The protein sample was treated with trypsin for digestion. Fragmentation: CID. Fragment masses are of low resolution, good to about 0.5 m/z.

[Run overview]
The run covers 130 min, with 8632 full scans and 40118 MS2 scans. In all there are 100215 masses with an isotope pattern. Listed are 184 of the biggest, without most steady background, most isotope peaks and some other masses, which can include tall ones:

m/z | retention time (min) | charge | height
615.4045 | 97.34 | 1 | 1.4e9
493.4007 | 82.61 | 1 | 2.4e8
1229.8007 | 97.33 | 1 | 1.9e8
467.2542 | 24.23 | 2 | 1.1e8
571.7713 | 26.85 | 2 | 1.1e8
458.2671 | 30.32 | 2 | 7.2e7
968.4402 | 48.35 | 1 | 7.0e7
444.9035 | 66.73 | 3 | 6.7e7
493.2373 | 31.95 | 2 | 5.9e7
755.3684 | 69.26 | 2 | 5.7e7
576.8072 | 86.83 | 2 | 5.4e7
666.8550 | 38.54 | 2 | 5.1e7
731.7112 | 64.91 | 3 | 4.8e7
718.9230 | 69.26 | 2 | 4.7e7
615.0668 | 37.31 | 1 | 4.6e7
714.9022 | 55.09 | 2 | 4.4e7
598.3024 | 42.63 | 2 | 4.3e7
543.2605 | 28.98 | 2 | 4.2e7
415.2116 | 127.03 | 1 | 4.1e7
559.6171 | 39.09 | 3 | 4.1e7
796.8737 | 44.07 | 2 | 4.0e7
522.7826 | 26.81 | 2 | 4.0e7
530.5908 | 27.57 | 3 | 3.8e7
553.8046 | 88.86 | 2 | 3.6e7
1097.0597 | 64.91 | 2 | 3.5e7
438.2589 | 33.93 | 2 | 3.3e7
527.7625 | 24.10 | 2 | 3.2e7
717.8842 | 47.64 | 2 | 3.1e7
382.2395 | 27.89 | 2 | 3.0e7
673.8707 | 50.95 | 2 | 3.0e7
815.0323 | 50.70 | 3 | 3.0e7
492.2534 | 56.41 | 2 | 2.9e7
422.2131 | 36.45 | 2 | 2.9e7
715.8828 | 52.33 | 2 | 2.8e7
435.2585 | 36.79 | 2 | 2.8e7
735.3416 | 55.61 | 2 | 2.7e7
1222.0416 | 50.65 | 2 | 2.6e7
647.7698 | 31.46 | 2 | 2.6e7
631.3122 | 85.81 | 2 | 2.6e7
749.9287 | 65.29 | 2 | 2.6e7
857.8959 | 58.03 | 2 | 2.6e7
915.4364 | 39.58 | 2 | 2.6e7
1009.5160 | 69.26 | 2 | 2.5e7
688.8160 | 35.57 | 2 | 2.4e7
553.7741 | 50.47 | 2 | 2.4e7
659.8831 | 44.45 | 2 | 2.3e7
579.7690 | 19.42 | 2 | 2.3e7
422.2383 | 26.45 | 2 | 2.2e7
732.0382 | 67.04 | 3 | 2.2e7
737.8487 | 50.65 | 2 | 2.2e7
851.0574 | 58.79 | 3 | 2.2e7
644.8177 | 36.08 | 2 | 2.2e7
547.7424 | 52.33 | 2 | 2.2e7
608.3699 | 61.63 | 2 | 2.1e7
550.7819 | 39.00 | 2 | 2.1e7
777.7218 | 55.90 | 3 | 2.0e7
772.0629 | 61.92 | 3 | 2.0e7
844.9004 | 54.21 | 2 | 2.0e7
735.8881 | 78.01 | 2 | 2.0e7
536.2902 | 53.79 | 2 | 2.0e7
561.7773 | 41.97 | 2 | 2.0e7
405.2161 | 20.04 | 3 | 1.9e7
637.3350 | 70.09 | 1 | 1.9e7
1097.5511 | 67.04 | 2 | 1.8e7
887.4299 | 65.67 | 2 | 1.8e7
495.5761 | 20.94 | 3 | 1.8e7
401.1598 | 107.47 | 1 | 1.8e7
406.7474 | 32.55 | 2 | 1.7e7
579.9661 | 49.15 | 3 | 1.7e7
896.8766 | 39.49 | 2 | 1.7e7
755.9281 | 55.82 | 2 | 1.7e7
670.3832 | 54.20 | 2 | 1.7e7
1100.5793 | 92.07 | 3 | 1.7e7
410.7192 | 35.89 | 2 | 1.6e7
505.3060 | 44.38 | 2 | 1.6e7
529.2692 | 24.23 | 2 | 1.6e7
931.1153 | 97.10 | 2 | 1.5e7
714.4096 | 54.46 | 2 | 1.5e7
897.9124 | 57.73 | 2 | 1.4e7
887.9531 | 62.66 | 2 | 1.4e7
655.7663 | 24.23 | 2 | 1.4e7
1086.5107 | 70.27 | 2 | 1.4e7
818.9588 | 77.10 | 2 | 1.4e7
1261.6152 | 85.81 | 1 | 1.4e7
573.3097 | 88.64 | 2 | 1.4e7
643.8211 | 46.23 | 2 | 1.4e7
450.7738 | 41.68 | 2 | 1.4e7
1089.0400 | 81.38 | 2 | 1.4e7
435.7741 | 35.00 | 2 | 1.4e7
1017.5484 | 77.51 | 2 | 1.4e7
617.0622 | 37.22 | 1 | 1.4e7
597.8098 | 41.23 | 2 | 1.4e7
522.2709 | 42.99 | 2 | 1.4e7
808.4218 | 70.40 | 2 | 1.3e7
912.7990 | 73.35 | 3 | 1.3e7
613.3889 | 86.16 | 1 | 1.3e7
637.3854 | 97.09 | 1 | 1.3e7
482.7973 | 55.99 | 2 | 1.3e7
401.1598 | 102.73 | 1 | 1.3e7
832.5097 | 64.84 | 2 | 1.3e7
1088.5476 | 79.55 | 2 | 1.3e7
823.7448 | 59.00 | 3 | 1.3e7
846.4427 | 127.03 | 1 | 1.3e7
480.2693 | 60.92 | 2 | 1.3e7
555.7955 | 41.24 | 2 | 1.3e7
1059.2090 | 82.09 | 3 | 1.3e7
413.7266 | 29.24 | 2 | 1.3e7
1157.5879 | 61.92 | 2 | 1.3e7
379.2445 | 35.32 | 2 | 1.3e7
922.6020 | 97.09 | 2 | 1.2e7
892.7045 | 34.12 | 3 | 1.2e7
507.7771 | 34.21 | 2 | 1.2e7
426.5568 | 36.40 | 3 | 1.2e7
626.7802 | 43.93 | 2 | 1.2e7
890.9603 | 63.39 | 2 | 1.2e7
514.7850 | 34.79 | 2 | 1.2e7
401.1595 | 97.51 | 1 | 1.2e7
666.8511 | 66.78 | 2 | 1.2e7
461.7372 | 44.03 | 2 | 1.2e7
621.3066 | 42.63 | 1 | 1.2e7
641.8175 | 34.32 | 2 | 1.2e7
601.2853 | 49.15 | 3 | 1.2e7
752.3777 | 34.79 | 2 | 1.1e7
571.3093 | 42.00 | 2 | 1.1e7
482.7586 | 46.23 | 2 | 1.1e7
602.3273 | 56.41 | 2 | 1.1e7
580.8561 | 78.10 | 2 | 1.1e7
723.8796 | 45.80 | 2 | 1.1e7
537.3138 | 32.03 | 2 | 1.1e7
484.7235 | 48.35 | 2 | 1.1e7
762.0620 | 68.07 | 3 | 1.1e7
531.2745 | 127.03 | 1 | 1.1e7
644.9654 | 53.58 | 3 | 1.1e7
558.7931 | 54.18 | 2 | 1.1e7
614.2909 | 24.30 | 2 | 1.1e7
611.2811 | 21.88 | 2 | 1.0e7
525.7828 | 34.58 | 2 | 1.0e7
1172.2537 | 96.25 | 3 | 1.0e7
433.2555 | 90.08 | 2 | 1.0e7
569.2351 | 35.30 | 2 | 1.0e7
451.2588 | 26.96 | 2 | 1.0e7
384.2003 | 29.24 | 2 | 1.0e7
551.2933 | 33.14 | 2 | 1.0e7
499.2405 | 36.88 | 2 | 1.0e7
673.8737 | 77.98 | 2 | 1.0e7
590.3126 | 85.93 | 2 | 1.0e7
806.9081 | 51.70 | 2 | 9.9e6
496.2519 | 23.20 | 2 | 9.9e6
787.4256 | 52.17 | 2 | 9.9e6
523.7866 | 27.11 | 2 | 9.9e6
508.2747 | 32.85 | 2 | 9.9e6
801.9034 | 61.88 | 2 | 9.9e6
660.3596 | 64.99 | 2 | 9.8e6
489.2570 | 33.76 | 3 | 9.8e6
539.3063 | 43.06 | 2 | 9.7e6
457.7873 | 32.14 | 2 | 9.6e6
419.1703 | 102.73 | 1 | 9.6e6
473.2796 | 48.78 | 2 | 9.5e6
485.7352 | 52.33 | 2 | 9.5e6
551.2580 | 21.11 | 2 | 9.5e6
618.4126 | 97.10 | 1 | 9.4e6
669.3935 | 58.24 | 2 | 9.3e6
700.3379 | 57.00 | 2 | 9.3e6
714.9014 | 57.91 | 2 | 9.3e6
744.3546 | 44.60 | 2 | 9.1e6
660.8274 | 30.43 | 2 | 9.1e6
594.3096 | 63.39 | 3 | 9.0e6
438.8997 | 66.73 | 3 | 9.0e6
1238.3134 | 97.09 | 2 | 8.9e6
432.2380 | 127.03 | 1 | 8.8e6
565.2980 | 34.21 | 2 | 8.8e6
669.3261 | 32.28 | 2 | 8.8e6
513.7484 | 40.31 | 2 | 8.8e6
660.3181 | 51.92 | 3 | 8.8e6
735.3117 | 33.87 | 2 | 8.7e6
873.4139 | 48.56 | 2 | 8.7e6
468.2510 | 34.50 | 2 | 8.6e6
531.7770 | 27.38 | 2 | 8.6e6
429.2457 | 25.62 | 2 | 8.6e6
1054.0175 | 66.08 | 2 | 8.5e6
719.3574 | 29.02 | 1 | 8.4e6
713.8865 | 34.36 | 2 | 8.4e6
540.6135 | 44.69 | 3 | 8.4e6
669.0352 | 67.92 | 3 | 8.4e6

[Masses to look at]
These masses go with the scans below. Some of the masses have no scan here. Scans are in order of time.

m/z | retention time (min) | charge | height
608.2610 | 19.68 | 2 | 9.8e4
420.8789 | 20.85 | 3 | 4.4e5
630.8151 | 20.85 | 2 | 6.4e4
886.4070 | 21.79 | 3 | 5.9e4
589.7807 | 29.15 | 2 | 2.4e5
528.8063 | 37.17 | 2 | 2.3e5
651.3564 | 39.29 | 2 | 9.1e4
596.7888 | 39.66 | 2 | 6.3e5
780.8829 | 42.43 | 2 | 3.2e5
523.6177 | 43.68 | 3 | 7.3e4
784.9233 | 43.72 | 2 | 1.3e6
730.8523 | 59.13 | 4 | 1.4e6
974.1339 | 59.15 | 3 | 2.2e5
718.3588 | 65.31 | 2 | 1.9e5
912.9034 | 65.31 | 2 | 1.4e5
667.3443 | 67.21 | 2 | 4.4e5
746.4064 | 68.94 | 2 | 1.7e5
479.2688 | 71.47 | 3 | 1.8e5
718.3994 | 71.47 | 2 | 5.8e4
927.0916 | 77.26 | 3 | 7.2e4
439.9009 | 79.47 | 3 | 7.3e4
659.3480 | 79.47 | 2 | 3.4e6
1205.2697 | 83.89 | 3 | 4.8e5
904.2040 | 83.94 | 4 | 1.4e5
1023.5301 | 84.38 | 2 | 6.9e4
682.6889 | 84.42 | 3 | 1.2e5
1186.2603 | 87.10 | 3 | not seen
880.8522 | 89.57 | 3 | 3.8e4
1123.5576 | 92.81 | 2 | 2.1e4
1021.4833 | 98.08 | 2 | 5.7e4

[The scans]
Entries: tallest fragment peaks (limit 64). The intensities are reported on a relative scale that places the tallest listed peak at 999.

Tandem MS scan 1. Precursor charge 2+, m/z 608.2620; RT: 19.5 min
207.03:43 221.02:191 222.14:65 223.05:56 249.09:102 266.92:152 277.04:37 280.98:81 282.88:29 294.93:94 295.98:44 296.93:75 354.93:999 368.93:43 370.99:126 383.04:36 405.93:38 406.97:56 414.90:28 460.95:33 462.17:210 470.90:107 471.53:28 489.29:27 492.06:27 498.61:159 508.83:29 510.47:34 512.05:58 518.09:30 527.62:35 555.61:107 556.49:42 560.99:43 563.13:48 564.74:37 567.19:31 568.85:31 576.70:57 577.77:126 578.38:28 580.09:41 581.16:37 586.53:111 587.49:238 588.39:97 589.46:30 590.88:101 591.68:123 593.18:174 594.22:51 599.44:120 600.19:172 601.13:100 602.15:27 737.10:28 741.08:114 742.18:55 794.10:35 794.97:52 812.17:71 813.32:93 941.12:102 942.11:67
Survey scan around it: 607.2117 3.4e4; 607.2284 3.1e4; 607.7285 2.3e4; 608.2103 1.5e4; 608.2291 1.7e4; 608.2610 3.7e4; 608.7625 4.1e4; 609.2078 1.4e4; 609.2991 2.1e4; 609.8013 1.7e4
Ion assignments:
b2: 221.02
b7-18: 518.09
b8: 593.18
b8 13C: 594.22
precursor-18^2: 599.44
b10: 813.32
Rank 1: GYSGGGGGYGGGNR
Probability: 30%

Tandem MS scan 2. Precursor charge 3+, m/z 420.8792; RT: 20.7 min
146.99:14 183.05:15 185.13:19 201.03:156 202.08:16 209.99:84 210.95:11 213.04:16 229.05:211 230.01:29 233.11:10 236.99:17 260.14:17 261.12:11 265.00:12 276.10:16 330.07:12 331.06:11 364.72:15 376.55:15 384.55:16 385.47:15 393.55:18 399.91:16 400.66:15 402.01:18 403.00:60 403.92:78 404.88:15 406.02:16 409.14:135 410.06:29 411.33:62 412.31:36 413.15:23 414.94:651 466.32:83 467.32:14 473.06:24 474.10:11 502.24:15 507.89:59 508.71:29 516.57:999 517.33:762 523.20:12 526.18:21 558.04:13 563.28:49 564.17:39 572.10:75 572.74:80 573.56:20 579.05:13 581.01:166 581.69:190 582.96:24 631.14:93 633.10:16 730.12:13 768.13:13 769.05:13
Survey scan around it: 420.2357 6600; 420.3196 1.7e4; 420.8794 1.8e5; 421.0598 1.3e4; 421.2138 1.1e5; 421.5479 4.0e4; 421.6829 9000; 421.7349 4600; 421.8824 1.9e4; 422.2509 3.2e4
Ion assignments:
a2: 201.03
b2: 229.05
precursor-18^3: 414.94
y7^2: 466.32
y8-18^2: 507.89
y8^2: 516.57
y4: 526.18
y9-17^2 or y9-18^2: 572.74
y9^2: 581.69
Rank 1: VETYNQEHLK
Probability: 98%

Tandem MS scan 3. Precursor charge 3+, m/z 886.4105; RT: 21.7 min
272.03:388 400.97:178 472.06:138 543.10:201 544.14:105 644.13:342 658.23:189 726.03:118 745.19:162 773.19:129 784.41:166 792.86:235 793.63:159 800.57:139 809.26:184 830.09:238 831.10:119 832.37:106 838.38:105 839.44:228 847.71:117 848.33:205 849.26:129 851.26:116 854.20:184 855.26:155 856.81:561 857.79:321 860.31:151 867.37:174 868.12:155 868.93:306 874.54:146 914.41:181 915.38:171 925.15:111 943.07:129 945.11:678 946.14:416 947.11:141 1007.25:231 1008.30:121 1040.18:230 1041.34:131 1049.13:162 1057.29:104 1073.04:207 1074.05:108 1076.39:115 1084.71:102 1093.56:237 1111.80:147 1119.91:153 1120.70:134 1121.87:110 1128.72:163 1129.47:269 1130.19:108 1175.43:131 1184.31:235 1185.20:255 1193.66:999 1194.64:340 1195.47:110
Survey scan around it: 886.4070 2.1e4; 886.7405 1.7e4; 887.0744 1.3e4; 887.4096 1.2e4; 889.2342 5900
Ion assignments:
y2: 272.03
y3: 400.97
y4: 472.06
y5: 543.10
y6: 644.13
y12^2: 658.23
b8: 726.03
y14^2: 745.19
y7: 773.19
b16^2: 792.86
y15^2: 809.26
y8: 830.09
y8 13C: 831.10
b9: 854.20
b17^2: 856.81
b18^2: 914.41
b10: 925.15
b19^2: 943.07
y9: 945.11
y9 13C: 946.14
b20^2: 1007.25
b11: 1040.18
b11 13C: 1041.34
y10: 1073.04
y10 13C: 1074.05
b22^2: 1093.56
b23-18^2: 1119.91
b23^2: 1128.72
y11-17 or b24-18^2: 1184.31
b24^2: 1193.66
Rank 1: KPAAETGAQADQSSNQQN[+0.9840]GETAAEPR
Probability: 98%

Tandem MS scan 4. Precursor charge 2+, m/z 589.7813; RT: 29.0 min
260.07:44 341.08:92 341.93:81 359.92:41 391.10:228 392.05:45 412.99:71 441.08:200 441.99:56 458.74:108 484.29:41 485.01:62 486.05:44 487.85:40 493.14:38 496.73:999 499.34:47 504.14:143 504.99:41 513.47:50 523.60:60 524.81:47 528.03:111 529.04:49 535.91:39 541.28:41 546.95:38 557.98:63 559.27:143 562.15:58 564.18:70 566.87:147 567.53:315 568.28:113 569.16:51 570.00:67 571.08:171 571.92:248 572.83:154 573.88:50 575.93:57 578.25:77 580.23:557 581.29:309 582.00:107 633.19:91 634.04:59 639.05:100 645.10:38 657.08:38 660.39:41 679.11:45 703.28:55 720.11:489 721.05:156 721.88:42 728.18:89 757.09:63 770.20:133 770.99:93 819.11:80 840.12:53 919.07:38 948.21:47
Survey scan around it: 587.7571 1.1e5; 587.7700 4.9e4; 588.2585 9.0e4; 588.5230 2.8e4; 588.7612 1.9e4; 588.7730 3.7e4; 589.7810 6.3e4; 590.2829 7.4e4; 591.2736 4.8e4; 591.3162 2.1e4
Ion assignments:
y3: 391.10
y3 13C: 392.05
b4-18: 441.08
b4-18 13C: 441.99
y4: 504.14
y4 13C: 504.99
b5-18: 528.03
b5-18 13C: 529.04
y5: 633.19
b6-18: 657.08
y6-17: 703.28
y6: 720.11
y6 13C: 721.05
b7-18: 770.20
Rank 1: ETEVSELSER
Probability: 99%

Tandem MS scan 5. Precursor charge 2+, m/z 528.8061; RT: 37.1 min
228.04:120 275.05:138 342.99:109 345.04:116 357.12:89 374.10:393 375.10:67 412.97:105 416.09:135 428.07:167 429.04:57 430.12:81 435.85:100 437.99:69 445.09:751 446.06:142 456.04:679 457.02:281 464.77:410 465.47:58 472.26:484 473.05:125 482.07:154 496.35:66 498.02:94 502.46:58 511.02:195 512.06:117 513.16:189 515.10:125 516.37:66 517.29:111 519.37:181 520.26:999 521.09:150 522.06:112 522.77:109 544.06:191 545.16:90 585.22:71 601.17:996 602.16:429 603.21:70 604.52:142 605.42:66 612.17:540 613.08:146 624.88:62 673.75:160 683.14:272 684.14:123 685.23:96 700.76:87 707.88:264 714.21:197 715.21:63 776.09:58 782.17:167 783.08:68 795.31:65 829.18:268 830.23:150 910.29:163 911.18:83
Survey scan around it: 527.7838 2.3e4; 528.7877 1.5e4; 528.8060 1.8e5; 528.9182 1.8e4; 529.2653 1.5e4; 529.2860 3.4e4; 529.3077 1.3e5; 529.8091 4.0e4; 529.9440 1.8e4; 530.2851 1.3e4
Ion assignments:
b3: 228.04
y2: 275.05
b4: 342.99
y3: 374.10
y3 13C: 375.10
y4-17 or a5: 428.07
b5-18: 437.99
y4: 445.09
y4 13C: 446.06
b5: 456.04
b5 13C: 457.02
y9^2: 464.77
b6: 513.16
y5: 544.06
y5 13C: 545.16
y6: 601.17
y6 13C: 602.16
b7: 612.17
b7 13C: 613.08
b8: 683.14
b8 13C: 684.14
y7: 714.21
y7 13C: 715.21
b9: 782.17
b9 13C: 783.08
y8: 829.18
y8 13C: 830.23
b10: 910.29
b10 13C: 911.18
Rank 1: GAVDLGVAVQK
Probability: 99%

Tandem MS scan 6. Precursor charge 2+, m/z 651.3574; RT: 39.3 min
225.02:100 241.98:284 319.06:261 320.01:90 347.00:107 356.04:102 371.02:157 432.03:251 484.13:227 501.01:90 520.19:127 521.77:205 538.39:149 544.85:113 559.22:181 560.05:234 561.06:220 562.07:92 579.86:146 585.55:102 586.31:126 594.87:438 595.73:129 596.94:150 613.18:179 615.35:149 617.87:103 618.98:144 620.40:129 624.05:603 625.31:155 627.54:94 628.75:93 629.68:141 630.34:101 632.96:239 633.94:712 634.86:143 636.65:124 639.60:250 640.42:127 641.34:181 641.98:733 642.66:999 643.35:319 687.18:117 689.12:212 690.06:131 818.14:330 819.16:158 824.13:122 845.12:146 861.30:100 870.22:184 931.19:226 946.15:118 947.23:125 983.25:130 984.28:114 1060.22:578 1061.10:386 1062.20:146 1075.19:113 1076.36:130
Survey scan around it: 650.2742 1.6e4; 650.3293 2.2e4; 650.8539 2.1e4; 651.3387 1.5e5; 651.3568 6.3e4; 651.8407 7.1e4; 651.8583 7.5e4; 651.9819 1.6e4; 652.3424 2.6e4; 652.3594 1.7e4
Ion assignments:
b2-17: 225.02
b2: 241.98
b3: 371.02
y3: 432.03
b4: 484.13
b5: 613.18
precursor-18^2: 641.98
y5: 689.12
y6: 818.14
y6 13C: 819.16
b7: 870.22
y7: 931.19
y8: 1060.22
y8 13C: 1061.10
Rank 1: QLELEKEERK
Probability: 55%

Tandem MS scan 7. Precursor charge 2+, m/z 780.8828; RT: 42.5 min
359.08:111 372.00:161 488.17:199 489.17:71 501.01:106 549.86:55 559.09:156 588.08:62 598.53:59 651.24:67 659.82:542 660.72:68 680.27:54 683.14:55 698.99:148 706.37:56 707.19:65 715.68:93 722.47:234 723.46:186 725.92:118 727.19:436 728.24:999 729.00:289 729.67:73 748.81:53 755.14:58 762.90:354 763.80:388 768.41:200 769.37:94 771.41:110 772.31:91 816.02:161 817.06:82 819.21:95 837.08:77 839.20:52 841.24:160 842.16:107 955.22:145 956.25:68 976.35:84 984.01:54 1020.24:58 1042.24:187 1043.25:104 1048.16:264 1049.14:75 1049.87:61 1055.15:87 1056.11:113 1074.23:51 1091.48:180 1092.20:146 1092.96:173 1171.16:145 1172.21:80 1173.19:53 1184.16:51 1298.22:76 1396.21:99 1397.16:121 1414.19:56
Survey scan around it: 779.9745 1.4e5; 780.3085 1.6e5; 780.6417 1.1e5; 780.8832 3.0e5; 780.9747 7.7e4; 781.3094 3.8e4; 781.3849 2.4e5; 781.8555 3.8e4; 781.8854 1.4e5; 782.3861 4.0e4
Ion assignments:
y3: 359.08
b3-18: 372.00
y4: 488.17
y4 13C: 489.17
b4-18: 501.01
y5: 559.09
b5-18: 588.08
y12^2: 659.82
y13-18^2: 707.19
y7: 727.19
b7-18: 816.02
y8: 841.24
y8 13C: 842.16
y9: 955.22
y9 13C: 956.25
b9-18: 984.01
y10: 1042.24
y10 13C: 1043.25
b10-18: 1055.15
b10-17: 1056.11
y11: 1171.16
y11 13C: 1172.21
b11-18: 1184.16
b12-17: 1298.22
Rank 1: EIM[+15.9949]ESNNPAAELVK
Probability: 99%

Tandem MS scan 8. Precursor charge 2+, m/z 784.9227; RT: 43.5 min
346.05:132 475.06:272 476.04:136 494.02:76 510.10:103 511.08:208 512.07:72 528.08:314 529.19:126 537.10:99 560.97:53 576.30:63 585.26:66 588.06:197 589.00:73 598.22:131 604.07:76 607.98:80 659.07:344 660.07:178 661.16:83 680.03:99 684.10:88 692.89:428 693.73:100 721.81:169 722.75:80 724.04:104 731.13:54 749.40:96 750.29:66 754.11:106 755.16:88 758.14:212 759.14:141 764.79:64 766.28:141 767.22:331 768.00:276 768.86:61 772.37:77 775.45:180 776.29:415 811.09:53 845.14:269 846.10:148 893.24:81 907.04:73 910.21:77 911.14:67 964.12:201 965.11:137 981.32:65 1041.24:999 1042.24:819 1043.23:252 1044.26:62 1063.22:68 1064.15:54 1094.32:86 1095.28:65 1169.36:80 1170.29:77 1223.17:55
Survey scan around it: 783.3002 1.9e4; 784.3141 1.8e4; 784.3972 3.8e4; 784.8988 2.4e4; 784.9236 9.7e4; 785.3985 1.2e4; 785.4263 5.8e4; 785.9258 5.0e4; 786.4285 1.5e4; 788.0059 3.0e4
Ion assignments:
y4: 346.05
y5: 475.06
b5-18: 510.10
b5-17: 511.08
b5-17 13C: 512.07
b5: 528.08
b5 13C: 529.19
y12^2: 585.26
y6: 588.06
y6 13C: 589.00
b6-17: 607.98
y7: 659.07
y7 13C: 660.07
y14^2: 692.89
b7: 724.04
y15^2: 749.40
y8: 758.14
b8: 811.09
y9: 845.14
y9 13C: 846.10
b9-17: 893.24
b9: 910.21
b10: 981.32
y11: 1041.24
y11 13C: 1042.24
b11: 1094.32
b11 13C: 1095.28
y12: 1169.36
Rank 1: ALTNQPVSVAIEGGGR
Probability: 99%

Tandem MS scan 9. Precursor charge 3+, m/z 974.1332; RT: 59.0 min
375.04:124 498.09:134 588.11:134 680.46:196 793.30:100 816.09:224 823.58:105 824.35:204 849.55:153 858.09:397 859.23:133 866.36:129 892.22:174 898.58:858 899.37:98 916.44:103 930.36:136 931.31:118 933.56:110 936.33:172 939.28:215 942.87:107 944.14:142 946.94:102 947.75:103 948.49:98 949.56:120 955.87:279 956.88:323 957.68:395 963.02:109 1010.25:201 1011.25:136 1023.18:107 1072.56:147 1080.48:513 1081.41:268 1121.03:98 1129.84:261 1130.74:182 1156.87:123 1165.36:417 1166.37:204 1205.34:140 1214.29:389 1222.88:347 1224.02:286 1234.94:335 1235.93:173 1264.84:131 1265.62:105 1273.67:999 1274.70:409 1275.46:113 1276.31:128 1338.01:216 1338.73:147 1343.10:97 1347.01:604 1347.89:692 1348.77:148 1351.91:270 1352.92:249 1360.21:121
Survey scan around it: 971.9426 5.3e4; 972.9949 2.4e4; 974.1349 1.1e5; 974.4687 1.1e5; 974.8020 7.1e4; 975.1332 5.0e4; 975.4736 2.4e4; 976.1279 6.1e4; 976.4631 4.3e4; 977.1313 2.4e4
Ion assignments:
b3: 375.04
y12^2: 680.46
y15^2: 858.09
y7: 866.36
y24^3: 898.58
y25^3 or y8-17: 936.33
b17-18^2: 946.94
a9: 948.49
b17^2: 955.87
y19^2: 1080.48
y21^2: 1165.36
y22^2: 1222.88
y23^2: 1273.67
y24^2: 1347.01
Rank 1: NLFTDAVNTDDKNIGYEGSYDKLEAK
Probability: 99%

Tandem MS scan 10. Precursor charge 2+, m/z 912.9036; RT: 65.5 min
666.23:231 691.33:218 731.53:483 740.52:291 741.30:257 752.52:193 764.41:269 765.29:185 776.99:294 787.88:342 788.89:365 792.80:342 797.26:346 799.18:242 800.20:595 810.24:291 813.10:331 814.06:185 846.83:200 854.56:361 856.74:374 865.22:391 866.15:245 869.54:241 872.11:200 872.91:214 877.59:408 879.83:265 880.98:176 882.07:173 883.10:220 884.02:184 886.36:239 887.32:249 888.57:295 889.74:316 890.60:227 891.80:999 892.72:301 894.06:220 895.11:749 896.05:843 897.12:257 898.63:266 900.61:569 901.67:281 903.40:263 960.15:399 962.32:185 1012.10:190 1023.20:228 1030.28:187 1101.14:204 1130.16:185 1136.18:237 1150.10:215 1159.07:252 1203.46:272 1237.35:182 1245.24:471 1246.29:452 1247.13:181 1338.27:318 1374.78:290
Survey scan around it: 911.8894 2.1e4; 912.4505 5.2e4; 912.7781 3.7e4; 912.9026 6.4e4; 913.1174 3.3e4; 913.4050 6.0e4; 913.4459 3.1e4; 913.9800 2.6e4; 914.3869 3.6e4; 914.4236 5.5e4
Ion assignments:
y6: 666.23
y14^2: 787.88
y7: 813.10
y7 13C: 814.06
b8: 865.22
b8 13C: 866.15
y8: 960.15
b9: 1012.10
y10: 1130.16
b10: 1159.07
y11: 1245.24
y11 13C: 1246.29
Rank 1: SYAEEN[+0.9840]GLFFMETSAK
Probability: 65%

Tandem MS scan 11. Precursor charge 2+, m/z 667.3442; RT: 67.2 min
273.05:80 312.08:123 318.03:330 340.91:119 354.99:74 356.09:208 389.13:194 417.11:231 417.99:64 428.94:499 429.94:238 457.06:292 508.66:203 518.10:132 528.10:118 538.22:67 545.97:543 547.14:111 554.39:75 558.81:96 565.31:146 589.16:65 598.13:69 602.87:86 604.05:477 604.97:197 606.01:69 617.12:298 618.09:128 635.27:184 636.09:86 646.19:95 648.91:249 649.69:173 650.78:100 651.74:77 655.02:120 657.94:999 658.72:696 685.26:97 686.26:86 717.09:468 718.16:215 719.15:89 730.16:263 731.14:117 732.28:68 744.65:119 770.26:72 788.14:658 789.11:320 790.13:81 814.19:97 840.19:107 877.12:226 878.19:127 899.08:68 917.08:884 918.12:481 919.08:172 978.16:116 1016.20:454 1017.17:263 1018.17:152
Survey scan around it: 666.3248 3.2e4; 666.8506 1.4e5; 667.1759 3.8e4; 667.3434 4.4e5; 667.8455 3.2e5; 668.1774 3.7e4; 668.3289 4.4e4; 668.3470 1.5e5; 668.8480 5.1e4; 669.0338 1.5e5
Ion assignments:
b3: 318.03
y3: 356.09
a4: 389.13
b4: 417.11
b4 13C: 417.99
y4: 457.06
y9^2: 508.66
a5: 518.10
b5-18: 528.10
b5: 545.97
b5 13C: 547.14
y10^2: 565.31
a6: 589.16
y5: 604.05
y5 13C: 604.97
b6: 617.12
b6 13C: 618.09
precursor-18^2: 657.94
y6: 717.09
y6 13C: 718.16
b7: 730.16
b7 13C: 731.14
y7-18: 770.26
y7: 788.14
y7 13C: 789.11
b8: 877.12
b8 13C: 878.19
y8-18: 899.08
y8: 917.08
y8 13C: 918.12
b9: 978.16
y9: 1016.20
y9 13C: 1017.17
Rank 1: FGIVEALM[+15.9949]TTVH
Probability: 99%

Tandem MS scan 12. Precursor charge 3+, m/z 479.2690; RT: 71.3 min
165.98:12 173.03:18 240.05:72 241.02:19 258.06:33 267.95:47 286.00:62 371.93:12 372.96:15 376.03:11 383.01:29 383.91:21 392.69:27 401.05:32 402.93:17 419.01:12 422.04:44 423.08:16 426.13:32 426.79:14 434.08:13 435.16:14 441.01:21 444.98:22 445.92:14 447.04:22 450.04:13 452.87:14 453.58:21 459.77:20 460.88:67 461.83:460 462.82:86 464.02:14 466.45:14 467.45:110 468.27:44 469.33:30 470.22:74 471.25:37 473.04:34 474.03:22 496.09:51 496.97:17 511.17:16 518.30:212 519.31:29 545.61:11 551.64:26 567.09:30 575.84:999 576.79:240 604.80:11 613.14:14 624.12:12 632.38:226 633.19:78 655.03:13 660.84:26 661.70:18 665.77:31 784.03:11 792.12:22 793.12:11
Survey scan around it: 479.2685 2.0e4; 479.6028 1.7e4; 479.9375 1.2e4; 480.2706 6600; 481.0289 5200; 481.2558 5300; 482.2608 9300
Ion assignments:
a3: 258.06
b3-18: 267.95
b3: 286.00
b4: 401.05
y7^2: 426.13
y8^2: 461.83
b5-18: 496.09
b5-18 13C: 496.97
y9^2 or b10-18^2: 518.30
y10^2: 575.84
y11^2: 632.38
y12^2: 660.84
Rank 1: DGLDIANLLQHVK
Probability: 99%

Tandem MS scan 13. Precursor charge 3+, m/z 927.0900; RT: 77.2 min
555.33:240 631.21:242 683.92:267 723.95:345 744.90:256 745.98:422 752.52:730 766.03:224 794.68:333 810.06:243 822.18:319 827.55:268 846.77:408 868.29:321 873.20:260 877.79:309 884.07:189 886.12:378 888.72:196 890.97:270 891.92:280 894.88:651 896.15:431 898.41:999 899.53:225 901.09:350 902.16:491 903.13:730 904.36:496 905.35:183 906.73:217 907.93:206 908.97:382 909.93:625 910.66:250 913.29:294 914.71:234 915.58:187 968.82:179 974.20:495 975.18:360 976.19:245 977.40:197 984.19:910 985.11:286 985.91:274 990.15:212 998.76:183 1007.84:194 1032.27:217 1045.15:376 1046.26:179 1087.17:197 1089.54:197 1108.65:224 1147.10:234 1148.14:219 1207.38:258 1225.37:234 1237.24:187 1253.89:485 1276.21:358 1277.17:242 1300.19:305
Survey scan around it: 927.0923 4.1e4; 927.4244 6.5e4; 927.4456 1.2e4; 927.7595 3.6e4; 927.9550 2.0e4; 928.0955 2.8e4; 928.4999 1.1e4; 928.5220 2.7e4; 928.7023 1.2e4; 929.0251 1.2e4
Ion assignments:
y5: 631.21
y12^2: 723.95
y6: 745.98
y13^2: 752.52
b15^2: 846.77
y15^2: 898.41
b16^2: 903.13
b8: 913.29
y8: 974.20
y8 13C: 975.18
b9: 984.19
b9 13C: 985.11
y17^2: 990.15
y9: 1087.17
b10: 1147.10
b11: 1276.21
b11 13C: 1277.17
Rank 1: NPETDDQLAYEGPDFLDLDENLQK
Probability: 90%

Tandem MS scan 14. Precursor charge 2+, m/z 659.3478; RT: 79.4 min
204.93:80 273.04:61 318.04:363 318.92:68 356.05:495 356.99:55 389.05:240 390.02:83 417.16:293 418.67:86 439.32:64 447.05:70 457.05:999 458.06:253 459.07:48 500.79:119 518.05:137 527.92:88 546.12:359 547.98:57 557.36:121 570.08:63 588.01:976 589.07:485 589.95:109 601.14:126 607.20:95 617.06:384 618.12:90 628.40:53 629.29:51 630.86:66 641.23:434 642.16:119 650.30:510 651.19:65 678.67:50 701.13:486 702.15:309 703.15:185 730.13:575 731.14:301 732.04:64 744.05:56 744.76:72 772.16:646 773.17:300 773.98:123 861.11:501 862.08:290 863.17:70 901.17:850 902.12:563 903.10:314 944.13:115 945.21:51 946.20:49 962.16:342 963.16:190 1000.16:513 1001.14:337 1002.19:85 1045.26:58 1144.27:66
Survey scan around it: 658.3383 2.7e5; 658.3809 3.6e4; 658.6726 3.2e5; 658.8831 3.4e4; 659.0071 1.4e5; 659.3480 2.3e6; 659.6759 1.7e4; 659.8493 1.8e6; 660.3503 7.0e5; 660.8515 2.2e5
Relative to scan 11, this peptide measures about 15.99 Da lighter. Recurring here: scan 11's b3, b4, b5, b6, b7, y3 and y4. Shifted by that mass: scan 11's b8 to 861.11, b9 to 962.16, y5 to 588.01, y6 to 701.13, y7 to 772.16.
Ion assignments:
b2: 204.93
b3: 318.04
y3: 356.05
y3 13C: 356.99
a4: 389.05
b4: 417.16
y4: 457.05
y4 13C: 458.06
y9^2: 500.79
a5: 518.05
b5-18: 527.92
b5: 546.12
y10^2: 557.36
y5-18: 570.08
y5: 588.01
y5 13C: 589.07
b6: 617.06
b6 13C: 618.12
precursor-18^2: 650.30
y6: 701.13
b7: 730.13
b7 13C: 731.14
y7: 772.16
y7 13C: 773.17
b8: 861.11
b8 13C: 862.08
y8: 901.17
y8 13C: 902.12
b9-18: 944.13
b9-18 13C: 945.21
b9: 962.16
b9 13C: 963.16
y9: 1000.16
y9 13C: 1001.14
b10-18: 1045.26
b11-18: 1144.27
Rank 1: FGIVEALMTTVH
Probability: 99%

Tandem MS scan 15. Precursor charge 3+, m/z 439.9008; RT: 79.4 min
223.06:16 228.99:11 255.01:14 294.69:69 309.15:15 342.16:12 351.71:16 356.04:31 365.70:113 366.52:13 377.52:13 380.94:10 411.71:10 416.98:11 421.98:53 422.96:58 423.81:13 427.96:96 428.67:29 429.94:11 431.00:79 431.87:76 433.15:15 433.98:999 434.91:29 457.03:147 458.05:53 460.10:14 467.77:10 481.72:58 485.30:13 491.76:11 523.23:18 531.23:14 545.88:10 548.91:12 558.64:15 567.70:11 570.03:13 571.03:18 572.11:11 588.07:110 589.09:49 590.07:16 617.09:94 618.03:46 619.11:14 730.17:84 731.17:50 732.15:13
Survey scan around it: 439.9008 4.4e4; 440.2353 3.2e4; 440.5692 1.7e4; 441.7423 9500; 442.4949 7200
Same neutral mass as scan 14, at another charge and at about the same time. Shared peaks include that scan's b6, b7, y3, y4 and y5.
Ion assignments:
y5^2: 294.69
y3: 356.04
b7^2: 365.70
b8-18^2: 421.98
b8^2: 431.00
precursor-18^3: 433.98
y4: 457.03
y4 13C: 458.05
b9^2: 481.72
y5: 588.07
y5 13C: 589.09
b6: 617.09
b6 13C: 618.03
b7: 730.17
b7 13C: 731.17
Rank 1: FGIVEALMTTVH
Probability: 99%

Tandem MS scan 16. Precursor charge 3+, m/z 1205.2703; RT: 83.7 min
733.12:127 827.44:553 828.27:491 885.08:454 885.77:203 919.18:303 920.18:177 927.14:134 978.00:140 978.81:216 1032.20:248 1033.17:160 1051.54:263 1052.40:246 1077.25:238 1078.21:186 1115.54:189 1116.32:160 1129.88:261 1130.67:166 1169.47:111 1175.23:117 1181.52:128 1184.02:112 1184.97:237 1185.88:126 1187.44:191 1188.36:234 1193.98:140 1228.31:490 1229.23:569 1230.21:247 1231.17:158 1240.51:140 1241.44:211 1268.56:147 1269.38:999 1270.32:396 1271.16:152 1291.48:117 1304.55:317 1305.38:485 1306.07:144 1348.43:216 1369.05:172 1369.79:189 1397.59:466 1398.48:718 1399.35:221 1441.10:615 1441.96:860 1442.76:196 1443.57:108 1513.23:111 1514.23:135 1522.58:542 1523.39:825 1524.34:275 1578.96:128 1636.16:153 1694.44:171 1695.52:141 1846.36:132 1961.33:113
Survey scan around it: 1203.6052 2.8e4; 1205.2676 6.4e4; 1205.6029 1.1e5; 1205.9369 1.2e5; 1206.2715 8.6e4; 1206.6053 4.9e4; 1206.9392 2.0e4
Ion assignments:
y7 or b6: 733.12
y16^2 or y22^3: 827.44
y17^2: 885.08
y9: 919.18
y9 13C: 920.18
y18^2: 978.00
y10: 1032.20
y10 13C: 1033.17
y19^2: 1051.54
b10: 1077.25
b10 13C: 1078.21
y20^2: 1115.54
y31^3: 1129.88
b21^2: 1193.98
y12: 1228.31
y22^2: 1240.51
y23^2: 1269.38
b23^2: 1291.48
y24^2: 1304.55
b24^2: 1348.43
y25^2: 1369.05
y26^2: 1397.59
y27^2 or b26^2: 1441.10
y28^2: 1522.58
y29^2: 1578.96
y31^2: 1694.44
Rank 1: LITELYSGEAGSYQFWDPSKLPVLGEC[+57.0215]NIGAAK
Probability: 99%

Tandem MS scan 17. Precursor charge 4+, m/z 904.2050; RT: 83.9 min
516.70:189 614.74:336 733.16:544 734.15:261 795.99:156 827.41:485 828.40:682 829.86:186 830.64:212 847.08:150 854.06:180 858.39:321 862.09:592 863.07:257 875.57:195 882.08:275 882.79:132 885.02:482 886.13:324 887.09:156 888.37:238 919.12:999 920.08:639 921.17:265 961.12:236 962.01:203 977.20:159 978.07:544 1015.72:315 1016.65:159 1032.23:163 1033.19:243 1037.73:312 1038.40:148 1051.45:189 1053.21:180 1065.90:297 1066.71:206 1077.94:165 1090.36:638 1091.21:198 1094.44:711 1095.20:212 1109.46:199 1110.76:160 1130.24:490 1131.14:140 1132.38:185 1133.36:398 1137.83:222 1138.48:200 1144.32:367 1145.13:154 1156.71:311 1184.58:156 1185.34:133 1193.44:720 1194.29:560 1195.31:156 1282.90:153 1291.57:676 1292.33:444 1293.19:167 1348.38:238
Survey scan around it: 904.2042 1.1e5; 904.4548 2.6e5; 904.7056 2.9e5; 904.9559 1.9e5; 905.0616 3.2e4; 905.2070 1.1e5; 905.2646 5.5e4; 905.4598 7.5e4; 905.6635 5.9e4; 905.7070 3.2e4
The same neutral mass as scan 16, in a different charge state and at about the same time. Shared peaks include that scan's b23^2, b24^2, y9, y10, y17^2, y18^2 and y19^2.
Ion assignments:
y10^2: 516.70
y12^2: 614.74
y7 or b6: 733.16
y16^2 or y22^3: 827.41
y8: 862.09
y8 13C: 863.07
y17^2: 885.02
y9: 919.12
y9 13C: 920.08
y27^3: 961.12
y18^2: 978.07
y10: 1032.23
y19^2: 1051.45
y29^3: 1053.21
b21-18^2: 1184.58
b21^2: 1193.44
b23^2: 1291.57
b24^2: 1348.38
Rank 1: LITELYSGEAGSYQFWDPSKLPVLGEC[+57.0215]NIGAAK
Probability: 90%

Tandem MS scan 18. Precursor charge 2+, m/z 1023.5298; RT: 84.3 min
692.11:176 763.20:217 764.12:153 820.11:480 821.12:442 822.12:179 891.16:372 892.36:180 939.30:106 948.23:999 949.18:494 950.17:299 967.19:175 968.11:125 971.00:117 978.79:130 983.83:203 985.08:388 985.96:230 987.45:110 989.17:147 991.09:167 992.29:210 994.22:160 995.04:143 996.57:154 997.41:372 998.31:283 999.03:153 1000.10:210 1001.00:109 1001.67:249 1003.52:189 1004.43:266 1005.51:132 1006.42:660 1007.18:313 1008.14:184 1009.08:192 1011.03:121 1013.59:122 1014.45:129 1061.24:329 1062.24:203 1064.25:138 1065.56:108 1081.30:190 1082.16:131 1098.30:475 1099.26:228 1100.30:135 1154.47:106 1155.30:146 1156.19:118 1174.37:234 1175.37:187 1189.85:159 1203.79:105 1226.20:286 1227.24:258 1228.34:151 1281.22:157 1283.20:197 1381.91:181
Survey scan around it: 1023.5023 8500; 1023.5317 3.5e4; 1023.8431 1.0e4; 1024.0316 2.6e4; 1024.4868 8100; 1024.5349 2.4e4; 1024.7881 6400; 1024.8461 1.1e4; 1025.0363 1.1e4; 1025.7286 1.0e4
Ion assignments:
y6: 692.11
y7: 763.20
y8: 820.11
y9: 891.16
y10: 948.23
y10 13C: 949.18
b9-18: 967.19
b9: 985.08
b9 13C: 985.96
precursor-18^2: 1014.45
y11: 1061.24
y11 13C: 1062.24
b10-17: 1081.30
b10-17 13C: 1082.16
b10: 1098.30
b10 13C: 1099.26
b11: 1155.30
b11 13C: 1156.19
y12: 1174.37
y12 13C: 1175.37
Rank 1: NTIEDEAVILGAGAFEVAAR
Probability: 90%

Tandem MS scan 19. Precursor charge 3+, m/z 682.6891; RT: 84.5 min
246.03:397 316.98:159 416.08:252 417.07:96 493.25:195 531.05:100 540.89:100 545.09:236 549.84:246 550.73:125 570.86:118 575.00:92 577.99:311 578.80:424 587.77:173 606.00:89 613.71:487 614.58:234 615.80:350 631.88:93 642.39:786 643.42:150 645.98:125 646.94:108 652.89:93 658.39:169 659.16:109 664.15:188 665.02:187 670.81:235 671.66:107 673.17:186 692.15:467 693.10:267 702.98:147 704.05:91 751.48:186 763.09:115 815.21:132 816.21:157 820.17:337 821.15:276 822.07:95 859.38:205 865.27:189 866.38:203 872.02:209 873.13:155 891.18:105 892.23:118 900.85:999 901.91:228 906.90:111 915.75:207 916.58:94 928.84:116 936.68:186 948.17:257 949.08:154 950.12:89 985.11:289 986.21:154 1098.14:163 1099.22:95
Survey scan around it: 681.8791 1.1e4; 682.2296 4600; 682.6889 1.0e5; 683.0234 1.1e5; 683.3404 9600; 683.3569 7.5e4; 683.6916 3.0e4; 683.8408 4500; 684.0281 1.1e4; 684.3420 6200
The same neutral mass as scan 18, at another charge and at about the same time. The peaks in common include scan 18's b9, y6, y7, y8, y9 and y10.
Ion assignments:
y2: 246.03
y3: 316.98
y4: 416.08
y4 13C: 417.07
y11^2: 531.05
y5: 545.09
b10^2: 549.84
b11^2: 577.99
y12^2: 587.77
b12^2: 613.71
b13^2: 642.39
y6: 692.15
y6 13C: 693.10
b15^2: 751.48
y7: 763.09
y8: 820.17
y17^2: 859.38
b17^2: 865.27
b8: 872.02
y9: 891.18
b18^2: 900.85
y18^2: 915.75
y10: 948.17
y10 13C: 949.08
b9: 985.11
b9 13C: 986.21
Rank 1: NTIEDEAVILGAGAFEVAAR
Probability: 99%

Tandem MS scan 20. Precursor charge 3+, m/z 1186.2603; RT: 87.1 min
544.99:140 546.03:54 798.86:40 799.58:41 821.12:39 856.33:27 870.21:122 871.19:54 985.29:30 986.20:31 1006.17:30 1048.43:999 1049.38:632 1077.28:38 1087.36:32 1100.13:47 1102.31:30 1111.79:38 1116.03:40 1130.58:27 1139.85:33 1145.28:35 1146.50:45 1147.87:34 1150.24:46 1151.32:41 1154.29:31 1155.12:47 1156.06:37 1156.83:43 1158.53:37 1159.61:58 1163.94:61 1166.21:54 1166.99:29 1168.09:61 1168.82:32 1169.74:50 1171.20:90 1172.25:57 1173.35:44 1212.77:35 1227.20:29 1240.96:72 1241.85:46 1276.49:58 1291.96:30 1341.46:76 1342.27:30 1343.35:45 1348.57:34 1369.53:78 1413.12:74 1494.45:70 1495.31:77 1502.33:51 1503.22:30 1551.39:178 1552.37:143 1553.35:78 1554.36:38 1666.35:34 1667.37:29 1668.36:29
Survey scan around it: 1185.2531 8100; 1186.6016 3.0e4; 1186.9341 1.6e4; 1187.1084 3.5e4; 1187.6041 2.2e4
Ion assignments:
y21^2: 1168.82
y28^2: 1494.45
Rank 1: LITELYSGEAGSYQFWDPSKLPVLGECNIGAAK
Probability: 65%

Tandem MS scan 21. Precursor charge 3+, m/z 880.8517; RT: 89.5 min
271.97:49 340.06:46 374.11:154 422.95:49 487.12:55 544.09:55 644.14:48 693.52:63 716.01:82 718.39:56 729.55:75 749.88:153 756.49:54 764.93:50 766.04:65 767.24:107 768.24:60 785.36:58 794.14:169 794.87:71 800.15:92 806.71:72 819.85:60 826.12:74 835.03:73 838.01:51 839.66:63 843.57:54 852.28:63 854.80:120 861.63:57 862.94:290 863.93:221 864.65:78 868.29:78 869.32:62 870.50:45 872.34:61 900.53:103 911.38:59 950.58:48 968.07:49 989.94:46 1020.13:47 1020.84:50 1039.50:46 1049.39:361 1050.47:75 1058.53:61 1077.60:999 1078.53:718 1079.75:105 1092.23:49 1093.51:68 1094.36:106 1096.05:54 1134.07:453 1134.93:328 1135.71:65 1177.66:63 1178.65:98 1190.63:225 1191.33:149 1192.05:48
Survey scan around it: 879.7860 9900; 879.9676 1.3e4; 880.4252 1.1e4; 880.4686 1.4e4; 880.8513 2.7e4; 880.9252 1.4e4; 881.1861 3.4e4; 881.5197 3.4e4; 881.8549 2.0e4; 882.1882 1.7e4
Ion assignments:
b3: 374.11
y14^2: 718.39
y24^3: 794.14
y15^2: 800.15
y21^2: 1049.39
y10: 1077.60
y23^2: 1134.07
y11: 1178.65
y24^2: 1190.63
Rank 1: FLILGGGSLLAYVSATAPPDVLPIKK
Probability: 90%

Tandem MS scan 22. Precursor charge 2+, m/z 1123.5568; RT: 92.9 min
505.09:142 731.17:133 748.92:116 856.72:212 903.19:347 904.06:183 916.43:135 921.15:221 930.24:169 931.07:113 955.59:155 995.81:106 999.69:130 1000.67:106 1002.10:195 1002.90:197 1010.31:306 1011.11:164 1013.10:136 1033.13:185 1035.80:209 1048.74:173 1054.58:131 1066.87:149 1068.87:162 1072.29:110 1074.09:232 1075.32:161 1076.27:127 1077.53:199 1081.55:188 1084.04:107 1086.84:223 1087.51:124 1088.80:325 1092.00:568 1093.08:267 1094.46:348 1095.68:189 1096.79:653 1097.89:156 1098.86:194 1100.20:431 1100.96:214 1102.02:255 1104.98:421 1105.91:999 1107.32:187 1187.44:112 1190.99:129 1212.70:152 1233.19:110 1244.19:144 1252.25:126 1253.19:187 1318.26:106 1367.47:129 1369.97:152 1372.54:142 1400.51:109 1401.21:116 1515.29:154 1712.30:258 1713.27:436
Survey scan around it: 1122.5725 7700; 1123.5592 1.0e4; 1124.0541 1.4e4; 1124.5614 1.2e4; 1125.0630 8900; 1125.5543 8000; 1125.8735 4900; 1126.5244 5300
Ion assignments:
y5: 505.09
y9: 903.19
y9 13C: 904.06
y18^2: 1010.31
b9: 1081.55
b12: 1400.51
y16: 1713.27
Rank 1: LLC[+57.0215]FPESFSYVGDLLGDSVK
Probability: 99%

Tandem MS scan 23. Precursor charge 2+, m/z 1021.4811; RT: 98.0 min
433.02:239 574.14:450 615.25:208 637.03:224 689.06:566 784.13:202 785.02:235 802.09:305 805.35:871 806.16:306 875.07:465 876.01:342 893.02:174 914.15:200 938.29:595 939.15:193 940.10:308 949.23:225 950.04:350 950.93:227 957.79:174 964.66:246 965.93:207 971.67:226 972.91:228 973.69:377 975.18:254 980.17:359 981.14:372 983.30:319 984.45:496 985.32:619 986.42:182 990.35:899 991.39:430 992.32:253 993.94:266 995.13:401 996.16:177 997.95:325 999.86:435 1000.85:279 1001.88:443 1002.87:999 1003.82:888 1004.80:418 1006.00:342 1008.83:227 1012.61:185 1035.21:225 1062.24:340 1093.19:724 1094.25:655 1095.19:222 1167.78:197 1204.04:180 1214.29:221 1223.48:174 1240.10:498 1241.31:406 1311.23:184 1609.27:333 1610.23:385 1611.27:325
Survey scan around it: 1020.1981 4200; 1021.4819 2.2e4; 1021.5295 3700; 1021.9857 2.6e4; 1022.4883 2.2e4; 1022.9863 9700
Ion assignments:
b4: 433.02
y5: 574.14
y6: 689.06
b8-18: 784.13
b8-17: 785.02
b8: 802.09
y14^2: 805.35
y7: 875.07
b9: 949.23
y9: 1093.19
y10: 1240.10
y11: 1311.23
y14: 1609.27
y14 13C: 1610.23
Rank 1: FGIDPSNAFAFWDWVGGR
Probability: 90%

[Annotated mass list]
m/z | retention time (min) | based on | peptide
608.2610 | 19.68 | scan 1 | GYSGGGGGYGGGNR (only a guess)
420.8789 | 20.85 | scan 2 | VETYNQEHLK
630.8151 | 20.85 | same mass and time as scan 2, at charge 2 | VETYNQEHLK
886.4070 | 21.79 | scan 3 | KPAAETGAQADQSSNQQN[+0.9840]GETAAEPR
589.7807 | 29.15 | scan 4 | ETEVSELSER
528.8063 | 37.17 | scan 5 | GAVDLGVAVQK
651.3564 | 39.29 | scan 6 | QLELEKEERK (uncertain)
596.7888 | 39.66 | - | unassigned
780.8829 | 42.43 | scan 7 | EIM[+15.9949]ESNNPAAELVK
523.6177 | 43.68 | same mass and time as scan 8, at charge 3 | ALTNQPVSVAIEGGGR
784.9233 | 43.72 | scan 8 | ALTNQPVSVAIEGGGR
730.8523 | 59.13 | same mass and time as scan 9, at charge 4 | NLFTDAVNTDDKNIGYEGSYDKLEAK
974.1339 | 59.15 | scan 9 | NLFTDAVNTDDKNIGYEGSYDKLEAK
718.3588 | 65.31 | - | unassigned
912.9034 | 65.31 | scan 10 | SYAEEN[+0.9840]GLFFMETSAK (uncertain)
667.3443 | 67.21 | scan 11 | FGIVEALM[+15.9949]TTVH
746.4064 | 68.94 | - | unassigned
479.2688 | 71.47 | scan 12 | DGLDIANLLQHVK
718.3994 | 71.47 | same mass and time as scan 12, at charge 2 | DGLDIANLLQHVK
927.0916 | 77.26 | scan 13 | NPETDDQLAYEGPDFLDLDENLQK
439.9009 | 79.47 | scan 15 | FGIVEALMTTVH
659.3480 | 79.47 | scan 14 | FGIVEALMTTVH
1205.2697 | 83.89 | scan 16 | LITELYSGEAGSYQFWDPSKLPVLGEC[+57.0215]NIGAAK
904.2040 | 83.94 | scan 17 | LITELYSGEAGSYQFWDPSKLPVLGEC[+57.0215]NIGAAK
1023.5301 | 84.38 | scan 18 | NTIEDEAVILGAGAFEVAAR
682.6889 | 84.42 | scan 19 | NTIEDEAVILGAGAFEVAAR
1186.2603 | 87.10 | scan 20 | LITELYSGEAGSYQFWDPSKLPVLGECNIGAAK (uncertain)
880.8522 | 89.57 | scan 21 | FLILGGGSLLAYVSATAPPDVLPIKK
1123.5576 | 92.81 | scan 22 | LLC[+57.0215]FPESFSYVGDLLGDSVK
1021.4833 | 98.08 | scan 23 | FGIDPSNAFAFWDWVGGR